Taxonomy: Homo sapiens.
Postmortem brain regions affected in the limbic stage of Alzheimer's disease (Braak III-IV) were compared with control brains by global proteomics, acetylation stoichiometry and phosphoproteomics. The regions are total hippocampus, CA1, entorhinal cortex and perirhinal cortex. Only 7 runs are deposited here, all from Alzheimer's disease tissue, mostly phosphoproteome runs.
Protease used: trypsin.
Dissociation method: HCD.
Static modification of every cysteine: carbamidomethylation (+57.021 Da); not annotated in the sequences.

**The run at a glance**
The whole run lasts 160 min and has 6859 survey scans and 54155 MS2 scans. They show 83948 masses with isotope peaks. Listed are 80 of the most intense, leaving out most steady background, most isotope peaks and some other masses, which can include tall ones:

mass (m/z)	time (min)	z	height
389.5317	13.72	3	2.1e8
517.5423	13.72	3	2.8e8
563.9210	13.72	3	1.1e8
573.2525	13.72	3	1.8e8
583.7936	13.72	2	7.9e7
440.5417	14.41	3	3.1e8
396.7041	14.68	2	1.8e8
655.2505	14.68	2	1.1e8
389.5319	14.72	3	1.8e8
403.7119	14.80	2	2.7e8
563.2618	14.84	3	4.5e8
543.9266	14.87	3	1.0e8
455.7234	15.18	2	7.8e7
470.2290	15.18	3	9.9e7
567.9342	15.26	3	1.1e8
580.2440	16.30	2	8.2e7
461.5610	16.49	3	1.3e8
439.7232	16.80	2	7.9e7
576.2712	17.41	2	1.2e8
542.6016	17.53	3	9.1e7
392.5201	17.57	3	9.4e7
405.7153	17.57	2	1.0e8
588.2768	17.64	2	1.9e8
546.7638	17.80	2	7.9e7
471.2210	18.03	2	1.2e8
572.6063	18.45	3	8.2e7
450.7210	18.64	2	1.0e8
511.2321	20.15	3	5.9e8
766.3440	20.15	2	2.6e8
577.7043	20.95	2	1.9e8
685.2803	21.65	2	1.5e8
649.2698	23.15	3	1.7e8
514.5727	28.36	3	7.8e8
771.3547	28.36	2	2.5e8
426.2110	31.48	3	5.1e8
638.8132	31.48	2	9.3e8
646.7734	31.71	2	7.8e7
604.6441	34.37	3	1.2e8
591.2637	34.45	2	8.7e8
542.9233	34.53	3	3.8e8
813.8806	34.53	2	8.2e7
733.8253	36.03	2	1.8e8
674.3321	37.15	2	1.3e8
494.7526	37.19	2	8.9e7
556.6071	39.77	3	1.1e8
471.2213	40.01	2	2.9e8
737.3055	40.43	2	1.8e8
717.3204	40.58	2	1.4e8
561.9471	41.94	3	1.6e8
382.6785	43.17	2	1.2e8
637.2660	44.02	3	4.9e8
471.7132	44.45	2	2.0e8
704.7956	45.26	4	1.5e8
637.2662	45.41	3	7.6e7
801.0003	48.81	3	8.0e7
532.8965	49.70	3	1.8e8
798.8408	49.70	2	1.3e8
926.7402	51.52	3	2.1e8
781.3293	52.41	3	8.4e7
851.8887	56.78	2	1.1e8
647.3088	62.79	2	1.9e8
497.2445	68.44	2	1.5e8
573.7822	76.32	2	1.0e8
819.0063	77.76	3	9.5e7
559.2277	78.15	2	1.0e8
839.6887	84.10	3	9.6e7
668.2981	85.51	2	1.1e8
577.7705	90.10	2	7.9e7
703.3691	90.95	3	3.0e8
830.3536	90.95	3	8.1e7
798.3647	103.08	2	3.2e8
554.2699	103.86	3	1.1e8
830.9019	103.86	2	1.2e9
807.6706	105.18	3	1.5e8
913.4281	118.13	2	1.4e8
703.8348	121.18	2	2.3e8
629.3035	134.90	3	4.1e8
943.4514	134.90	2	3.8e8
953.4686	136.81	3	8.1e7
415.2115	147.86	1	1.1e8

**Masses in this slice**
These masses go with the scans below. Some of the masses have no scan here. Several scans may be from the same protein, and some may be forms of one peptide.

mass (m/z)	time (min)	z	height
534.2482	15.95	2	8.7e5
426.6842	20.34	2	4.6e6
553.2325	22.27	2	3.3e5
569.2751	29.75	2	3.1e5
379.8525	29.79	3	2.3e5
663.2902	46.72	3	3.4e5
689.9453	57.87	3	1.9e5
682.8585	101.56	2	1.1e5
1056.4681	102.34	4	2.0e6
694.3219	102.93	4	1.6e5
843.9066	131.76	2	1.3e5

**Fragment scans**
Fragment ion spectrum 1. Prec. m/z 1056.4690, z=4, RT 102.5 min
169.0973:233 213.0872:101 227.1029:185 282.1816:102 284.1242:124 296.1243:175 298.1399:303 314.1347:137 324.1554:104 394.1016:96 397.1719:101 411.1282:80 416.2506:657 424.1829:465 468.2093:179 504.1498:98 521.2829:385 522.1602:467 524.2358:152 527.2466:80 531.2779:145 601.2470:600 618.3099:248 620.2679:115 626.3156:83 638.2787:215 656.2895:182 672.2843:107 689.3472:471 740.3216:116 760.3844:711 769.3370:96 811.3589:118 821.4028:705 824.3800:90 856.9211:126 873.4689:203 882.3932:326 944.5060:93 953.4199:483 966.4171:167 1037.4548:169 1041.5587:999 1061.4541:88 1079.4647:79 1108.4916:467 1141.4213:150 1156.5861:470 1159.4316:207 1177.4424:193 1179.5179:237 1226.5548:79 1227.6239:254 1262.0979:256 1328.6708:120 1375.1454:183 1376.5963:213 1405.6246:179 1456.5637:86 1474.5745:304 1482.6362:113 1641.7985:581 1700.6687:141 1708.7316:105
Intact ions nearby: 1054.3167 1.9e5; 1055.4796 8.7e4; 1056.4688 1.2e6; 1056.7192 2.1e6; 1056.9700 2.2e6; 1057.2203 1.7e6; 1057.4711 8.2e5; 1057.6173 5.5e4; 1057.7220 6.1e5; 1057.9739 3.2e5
Peptide candidates: {"AAAETQSLREQPEMEDANSEKSINEEN(+0.98)GEVSEDQSQNK": "outside chance", "AAAETQSLREQPEMEDAN(+0.98)SEKSINEENGEVSEDQSQNK": "outside chance", "AAAETQSLREQPEMEDANSEKSIN(+0.98)EENGEVSEDQSQNK": "outside chance"}
Source protein: Serine/threonine-protein kinase PRP4 homolog (PRP4K, Q13523), if the peptide is right
Interpreted peaks, taking the likeliest candidate:
468.2093	y8^2

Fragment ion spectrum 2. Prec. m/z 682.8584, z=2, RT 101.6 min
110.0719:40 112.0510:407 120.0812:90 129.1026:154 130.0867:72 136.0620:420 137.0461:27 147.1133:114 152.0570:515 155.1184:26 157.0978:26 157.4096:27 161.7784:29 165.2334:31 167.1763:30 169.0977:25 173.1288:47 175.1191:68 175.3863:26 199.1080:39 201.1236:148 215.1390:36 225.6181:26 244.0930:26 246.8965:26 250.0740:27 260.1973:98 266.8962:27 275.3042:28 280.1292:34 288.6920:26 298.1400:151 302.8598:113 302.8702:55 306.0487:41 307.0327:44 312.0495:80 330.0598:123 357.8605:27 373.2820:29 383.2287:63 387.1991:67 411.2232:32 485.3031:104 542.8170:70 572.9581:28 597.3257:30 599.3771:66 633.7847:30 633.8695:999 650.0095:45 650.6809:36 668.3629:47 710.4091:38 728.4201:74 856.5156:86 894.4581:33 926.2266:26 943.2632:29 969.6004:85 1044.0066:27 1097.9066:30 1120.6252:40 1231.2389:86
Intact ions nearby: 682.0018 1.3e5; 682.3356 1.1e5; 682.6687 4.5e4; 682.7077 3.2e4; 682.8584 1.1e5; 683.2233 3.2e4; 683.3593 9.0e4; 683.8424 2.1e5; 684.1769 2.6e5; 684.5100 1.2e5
Peptide candidates: {"S(+79.97)LDIKEPEILK": "secure"}
Source protein: Testis-expressed protein 2 (TEX2, Q8IWB9)
Interpreted peaks:
147.1133	y1
260.1973	y2
373.2820	y3
599.3771	y5
728.4201	y6
856.5156	y7
969.6004	y8
485.3031	y8^2
542.8170	y9^2
129.1026	y1-H2O
130.0867	y1-NH3
710.4091	y6-H2O
298.1400	b3-H3PO4
411.2232	b4-H3PO4
668.3629	b6-H3PO4
894.4581	b8-H3PO4
1120.6252	b10-H3PO4
633.8695	precursor-H3PO4^2

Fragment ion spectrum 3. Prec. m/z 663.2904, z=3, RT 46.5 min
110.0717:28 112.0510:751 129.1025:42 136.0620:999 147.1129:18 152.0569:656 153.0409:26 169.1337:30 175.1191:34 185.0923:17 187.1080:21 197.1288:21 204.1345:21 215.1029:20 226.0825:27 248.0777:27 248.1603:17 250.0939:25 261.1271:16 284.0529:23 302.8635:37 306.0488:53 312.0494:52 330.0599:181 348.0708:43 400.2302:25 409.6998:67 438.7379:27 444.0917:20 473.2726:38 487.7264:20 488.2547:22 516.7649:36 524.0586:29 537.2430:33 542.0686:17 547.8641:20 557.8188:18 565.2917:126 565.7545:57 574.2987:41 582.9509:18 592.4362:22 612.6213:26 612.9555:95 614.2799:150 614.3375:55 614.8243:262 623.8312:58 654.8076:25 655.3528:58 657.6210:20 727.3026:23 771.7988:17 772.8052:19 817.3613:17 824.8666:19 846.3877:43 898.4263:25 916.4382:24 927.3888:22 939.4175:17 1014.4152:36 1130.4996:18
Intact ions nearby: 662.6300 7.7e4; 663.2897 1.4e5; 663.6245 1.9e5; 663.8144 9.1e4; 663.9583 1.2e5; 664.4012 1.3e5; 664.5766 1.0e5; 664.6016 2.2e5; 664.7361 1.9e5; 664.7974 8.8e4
Peptide candidates: {"SPQRS(+79.97)PLQSAESS(+79.97)PTAGK": "uncertain", "SPQRS(+79.97)PLQSAES(+79.97)SPTAGK": "outside chance", "S(+79.97)PQRSPLQSAESS(+79.97)PTAGK": "outside chance"}
Source protein: Testis-expressed protein 2 (TEX2, Q8IWB9)
Interpreted peaks, taking the likeliest candidate:
147.1129	y1
204.1345	y2
473.2726	y5
727.3026	y7
927.3888	y9
1014.4152	y10
185.0923	b2
846.3877	b7
487.7264	b8^2
129.1025	y1-H2O
187.1080	y2-NH3
916.4382	y10-H3PO4
438.7379	b8-H3PO4^2

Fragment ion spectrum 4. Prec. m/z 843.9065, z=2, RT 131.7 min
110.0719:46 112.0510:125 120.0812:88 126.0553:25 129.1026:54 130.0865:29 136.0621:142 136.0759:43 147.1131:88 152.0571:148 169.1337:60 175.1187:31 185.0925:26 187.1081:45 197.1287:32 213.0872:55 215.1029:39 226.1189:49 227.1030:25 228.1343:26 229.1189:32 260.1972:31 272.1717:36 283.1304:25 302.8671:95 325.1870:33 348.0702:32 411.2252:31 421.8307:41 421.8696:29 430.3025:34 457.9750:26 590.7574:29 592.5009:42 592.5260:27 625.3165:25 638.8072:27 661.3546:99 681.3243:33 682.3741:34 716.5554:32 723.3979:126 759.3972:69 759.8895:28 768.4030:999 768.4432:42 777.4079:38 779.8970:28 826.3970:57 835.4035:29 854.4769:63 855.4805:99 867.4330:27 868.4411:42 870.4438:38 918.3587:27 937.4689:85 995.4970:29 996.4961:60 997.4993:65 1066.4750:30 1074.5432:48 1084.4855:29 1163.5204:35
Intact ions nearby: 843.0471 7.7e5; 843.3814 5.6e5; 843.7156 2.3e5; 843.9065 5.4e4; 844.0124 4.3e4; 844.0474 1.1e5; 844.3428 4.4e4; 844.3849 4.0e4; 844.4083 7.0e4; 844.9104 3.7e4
Peptide candidates: no reliable match

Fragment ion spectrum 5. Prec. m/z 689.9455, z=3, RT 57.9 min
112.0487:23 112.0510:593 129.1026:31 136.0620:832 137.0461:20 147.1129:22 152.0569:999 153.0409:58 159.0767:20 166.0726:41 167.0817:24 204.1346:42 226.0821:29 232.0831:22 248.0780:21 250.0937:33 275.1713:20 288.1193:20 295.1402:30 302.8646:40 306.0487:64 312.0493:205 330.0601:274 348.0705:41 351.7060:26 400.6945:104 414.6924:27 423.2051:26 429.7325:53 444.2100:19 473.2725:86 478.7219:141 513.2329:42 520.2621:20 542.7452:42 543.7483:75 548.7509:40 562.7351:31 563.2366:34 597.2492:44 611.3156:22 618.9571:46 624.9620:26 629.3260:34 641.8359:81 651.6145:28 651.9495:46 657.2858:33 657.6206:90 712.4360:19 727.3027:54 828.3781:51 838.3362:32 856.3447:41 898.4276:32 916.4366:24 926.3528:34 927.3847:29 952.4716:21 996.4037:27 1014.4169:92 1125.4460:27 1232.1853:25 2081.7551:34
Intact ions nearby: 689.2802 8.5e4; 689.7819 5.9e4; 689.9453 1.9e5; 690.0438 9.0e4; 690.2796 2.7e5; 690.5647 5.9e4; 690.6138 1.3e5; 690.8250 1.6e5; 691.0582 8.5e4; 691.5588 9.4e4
Peptide candidates: {"S(+79.97)PQRS(+79.97)PLQSAESS(+79.97)PTAGK": "probable", "S(+79.97)PQRS(+79.97)PLQSAES(+79.97)SPTAGK": "outside chance"}
Source protein: Testis-expressed protein 2 (TEX2, Q8IWB9)
Interpreted peaks, taking the likeliest candidate:
147.1129	y1
204.1346	y2
275.1713	y3
473.2725	y5
727.3027	y7
856.3447	y8
927.3847	y9
1014.4169	y10
926.3528	b7
129.1026	y1-H2O
629.3260	y7-H3PO4
838.3362	y8-H2O
916.4366	y10-H3PO4
996.4037	y10-H2O
1125.4460	y11-NH3
562.7351	y11-H2O^2
167.0817	b2-H3PO4
295.1402	b3-H3PO4
828.3781	b7-H3PO4
414.6924	b7-H3PO4^2
478.7219	b8-H3PO4^2
657.2858	precursor-H3PO4^3
563.2366	y11-H2O^2+i

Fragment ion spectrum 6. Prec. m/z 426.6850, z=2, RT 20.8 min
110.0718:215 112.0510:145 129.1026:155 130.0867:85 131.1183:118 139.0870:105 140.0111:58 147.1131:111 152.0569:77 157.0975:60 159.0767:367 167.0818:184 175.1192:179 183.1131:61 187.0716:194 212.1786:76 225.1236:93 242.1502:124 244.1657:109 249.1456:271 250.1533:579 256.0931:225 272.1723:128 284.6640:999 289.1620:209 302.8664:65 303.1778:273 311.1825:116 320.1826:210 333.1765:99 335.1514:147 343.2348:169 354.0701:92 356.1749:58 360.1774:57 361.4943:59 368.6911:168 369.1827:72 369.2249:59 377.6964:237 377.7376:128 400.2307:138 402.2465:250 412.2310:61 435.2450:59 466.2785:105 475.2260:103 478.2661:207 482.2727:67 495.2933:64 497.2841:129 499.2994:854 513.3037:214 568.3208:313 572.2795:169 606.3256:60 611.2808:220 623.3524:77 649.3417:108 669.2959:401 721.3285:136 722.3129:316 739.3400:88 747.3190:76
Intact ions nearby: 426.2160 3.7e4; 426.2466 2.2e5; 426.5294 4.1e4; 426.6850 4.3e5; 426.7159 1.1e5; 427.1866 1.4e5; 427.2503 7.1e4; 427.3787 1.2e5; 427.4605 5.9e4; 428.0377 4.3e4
Peptide candidates: {"DAS(+79.97)PINR": "secure"}
Source protein: Serine/threonine-protein kinase PRP4 homolog (PRP4K, Q13523)
Interpreted peaks:
175.1192	y1
289.1620	y2
402.2465	y3
499.2994	y4
250.1533	y4^2
187.0716	b2
354.0701	b3
482.2727	y4-NH3
568.3208	y5-H3PO4
284.6640	y5-H3PO4^2
320.1826	y6-H3PO4^2
256.0931	b3-H3PO4
159.0767	a2
377.6964	precursor-H3PO4^2

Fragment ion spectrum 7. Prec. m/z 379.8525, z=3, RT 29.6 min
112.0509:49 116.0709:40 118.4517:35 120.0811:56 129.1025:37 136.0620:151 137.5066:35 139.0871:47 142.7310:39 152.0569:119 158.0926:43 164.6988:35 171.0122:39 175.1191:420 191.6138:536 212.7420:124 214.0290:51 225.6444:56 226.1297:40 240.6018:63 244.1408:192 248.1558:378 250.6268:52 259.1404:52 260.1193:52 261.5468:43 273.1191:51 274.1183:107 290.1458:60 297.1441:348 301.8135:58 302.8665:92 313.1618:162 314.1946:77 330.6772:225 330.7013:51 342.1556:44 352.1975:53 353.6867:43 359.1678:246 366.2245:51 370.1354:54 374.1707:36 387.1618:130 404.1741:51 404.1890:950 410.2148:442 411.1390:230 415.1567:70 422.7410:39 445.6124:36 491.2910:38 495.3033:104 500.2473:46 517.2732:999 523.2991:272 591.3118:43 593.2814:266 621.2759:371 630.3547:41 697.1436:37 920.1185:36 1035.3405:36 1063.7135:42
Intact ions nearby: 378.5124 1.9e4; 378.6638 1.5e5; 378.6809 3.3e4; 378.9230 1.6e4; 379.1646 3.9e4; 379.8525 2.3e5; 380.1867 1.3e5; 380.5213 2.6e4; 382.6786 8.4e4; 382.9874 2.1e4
Peptide candidates: {"SRS(+79.97)PLLNDR": "secure"}
Source protein: Serine/threonine-protein kinase PRP4 homolog (PRP4K, Q13523)
Interpreted peaks:
175.1191	y1
290.1458	y2
404.1890	y3
517.2732	y4
259.1404	y4^2
630.3547	y5
244.1408	b2
411.1390	b3
621.2759	b5
158.0926	y1-NH3
273.1191	y2-NH3
387.1618	y3-NH3
500.2473	y4-NH3
250.6268	y4-NH3^2
226.1297	b2-H2O
313.1618	b3-H3PO4
410.2148	b4-H3PO4
523.2991	b5-H3PO4
359.1678	b6-NH3^2
593.2814	a5

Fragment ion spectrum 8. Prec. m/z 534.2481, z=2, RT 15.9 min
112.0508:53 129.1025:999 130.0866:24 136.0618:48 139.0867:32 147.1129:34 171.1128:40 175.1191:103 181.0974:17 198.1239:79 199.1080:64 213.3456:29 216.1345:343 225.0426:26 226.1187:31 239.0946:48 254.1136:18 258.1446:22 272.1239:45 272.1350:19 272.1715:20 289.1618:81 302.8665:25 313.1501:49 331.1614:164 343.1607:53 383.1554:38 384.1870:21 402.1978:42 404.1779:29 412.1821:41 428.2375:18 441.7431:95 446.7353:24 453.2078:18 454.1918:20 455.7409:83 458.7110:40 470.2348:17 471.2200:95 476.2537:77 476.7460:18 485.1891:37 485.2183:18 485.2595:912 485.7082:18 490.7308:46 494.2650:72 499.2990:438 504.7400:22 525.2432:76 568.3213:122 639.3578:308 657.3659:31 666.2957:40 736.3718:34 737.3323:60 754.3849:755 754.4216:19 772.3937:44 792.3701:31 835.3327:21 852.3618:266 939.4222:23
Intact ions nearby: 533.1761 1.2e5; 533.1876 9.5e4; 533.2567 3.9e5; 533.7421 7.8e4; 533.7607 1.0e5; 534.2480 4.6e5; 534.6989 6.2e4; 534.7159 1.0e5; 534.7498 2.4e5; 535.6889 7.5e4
Compared with scan 6, this peptide measures about 215.13 Da heavier. Recurring here: that scan's y1, y2 and y4. Moved by the same mass: that scan's b2 to 402.1978 (b4 here).
Peptide candidates: {"SKDAS(+79.97)PINR": "secure"}
Source protein: Serine/threonine-protein kinase PRP4 homolog (PRP4K, Q13523)
Interpreted peaks:
175.1191	y1
289.1618	y2
499.2990	y4
666.2957	y5
737.3323	y6
852.3618	y7
490.7308	y8^2
216.1345	b2
331.1614	b3
402.1978	b4
272.1350	y2-NH3
568.3213	y5-H3PO4
639.3578	y6-H3PO4
754.3849	y7-H3PO4
835.3327	y7-NH3
441.7431	y8-H3PO4^2
198.1239	b2-H2O
199.1080	b2-NH3
313.1501	b3-H2O
384.1870	b4-H2O
471.2200	b5-H3PO4
485.2595	precursor-H3PO4^2
525.2432	precursor-H2O^2

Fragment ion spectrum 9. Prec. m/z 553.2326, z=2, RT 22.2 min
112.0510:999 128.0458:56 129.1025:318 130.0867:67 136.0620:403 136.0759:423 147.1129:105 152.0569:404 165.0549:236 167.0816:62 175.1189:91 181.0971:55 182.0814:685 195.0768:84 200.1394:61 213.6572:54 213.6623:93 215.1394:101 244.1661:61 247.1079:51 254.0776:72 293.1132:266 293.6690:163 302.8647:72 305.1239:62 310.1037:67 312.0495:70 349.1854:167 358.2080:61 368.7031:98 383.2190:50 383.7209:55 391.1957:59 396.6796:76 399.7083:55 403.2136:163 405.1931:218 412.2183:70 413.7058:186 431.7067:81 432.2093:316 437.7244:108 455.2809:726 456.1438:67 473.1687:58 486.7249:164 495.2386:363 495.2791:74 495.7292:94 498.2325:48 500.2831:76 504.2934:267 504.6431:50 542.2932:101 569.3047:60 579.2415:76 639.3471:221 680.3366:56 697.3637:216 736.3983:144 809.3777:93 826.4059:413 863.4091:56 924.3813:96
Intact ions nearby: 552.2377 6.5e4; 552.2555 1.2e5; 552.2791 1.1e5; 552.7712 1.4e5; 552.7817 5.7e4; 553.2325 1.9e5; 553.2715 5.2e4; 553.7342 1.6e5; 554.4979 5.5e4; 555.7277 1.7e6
Peptide candidates: {"KATQAS(+79.97)QEY": "secure"}
Source protein: Histone H2AX (H2AX, P16104)
Interpreted peaks:
182.0814	y1
200.1394	b2
500.2831	b5
924.3813	b8
293.1132	y2-H2O
579.2415	y5-H3PO4
412.2183	b4-NH3
569.3047	b6-H3PO4
697.3637	b7-H3PO4
349.1854	b7-H3PO4^2
826.4059	b8-H3PO4
413.7058	b8-H3PO4^2
136.0759	imm. Y

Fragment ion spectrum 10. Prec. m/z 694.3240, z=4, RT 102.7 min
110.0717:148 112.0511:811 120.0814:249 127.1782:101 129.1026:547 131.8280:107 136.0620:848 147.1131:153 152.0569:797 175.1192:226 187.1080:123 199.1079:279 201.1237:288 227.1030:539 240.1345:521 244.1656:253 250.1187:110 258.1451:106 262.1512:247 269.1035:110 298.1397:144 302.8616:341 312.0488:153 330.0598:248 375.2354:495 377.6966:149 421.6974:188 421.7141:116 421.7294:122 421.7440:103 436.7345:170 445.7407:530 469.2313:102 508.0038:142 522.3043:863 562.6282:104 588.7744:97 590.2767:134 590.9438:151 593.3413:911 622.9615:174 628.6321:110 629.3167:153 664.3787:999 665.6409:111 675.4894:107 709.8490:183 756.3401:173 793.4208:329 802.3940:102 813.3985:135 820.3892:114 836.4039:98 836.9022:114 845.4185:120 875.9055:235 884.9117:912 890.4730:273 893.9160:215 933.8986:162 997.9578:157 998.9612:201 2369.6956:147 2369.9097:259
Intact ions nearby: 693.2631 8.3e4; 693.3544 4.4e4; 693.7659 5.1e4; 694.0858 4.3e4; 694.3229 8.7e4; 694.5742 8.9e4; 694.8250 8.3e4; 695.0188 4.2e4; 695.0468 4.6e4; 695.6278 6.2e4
Peptide candidates: {"EKPELSEPSHLNGPS(+79.97)SDPEAAFLSR": "uncertain", "EKPELSEPSHLNGPSS(+79.97)DPEAAFLSR": "outside chance", "EKPELSEPS(+79.97)HLNGPSSDPEAAFLSR": "outside chance"}
Source protein: Serine/threonine-protein kinase WNK1 (WNK1, Q9H4A3)
Interpreted peaks, taking the likeliest candidate:
175.1192	y1
262.1512	y2
375.2354	y3
522.3043	y4
593.3413	y5
664.3787	y6
793.4208	y7
890.4730	y8
445.7407	y8^2
258.1451	b2
813.3985	b7
709.8490	b13^2
436.7345	y8-H2O^2
240.1345	b2-H2O
836.4039	b16-H3PO4^2
893.9160	b17-H3PO4^2
933.8986	b17-H2O^2
298.1397	int(PEA)
110.0717	imm. H
120.0814	imm. F
836.9022	b16-H3PO4^2+i

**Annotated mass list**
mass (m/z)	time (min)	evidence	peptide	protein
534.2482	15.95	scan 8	SKDAS(+79.97)PINR	PRP4K
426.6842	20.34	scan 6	DAS(+79.97)PINR	PRP4K
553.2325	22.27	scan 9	KATQAS(+79.97)QEY	H2AX
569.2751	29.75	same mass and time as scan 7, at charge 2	SRS(+79.97)PLLNDR	PRP4K
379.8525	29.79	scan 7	SRS(+79.97)PLLNDR	PRP4K
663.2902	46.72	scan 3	SPQRS(+79.97)PLQSAESS(+79.97)PTAGK (site uncertain)	TEX2
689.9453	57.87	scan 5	S(+79.97)PQRS(+79.97)PLQSAESS(+79.97)PTAGK (site uncertain)	TEX2
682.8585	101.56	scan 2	S(+79.97)LDIKEPEILK	TEX2
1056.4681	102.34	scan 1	AAAETQSLREQPEMEDANSEKSINEEN(+0.98)GEVSEDQSQNK (only a guess)	PRP4K, if the peptide is right
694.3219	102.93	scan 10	EKPELSEPSHLNGPS(+79.97)SDPEAAFLSR (site uncertain)	WNK1
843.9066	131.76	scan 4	unknown	-

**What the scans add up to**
- Scans 2, 3 and 5: 2 peptides of Testis-expressed protein 2 (TEX2, Q8IWB9). These scans cover residues 538-548 and 790-807 of its 1127 residues.
- Scans 6, 7 and 8: 3 peptides of Serine/threonine-protein kinase PRP4 homolog (PRP4K, Q13523). These scans cover residues 366-374 and 427-435 of its 1007 residues. Scan 1 may belong here too.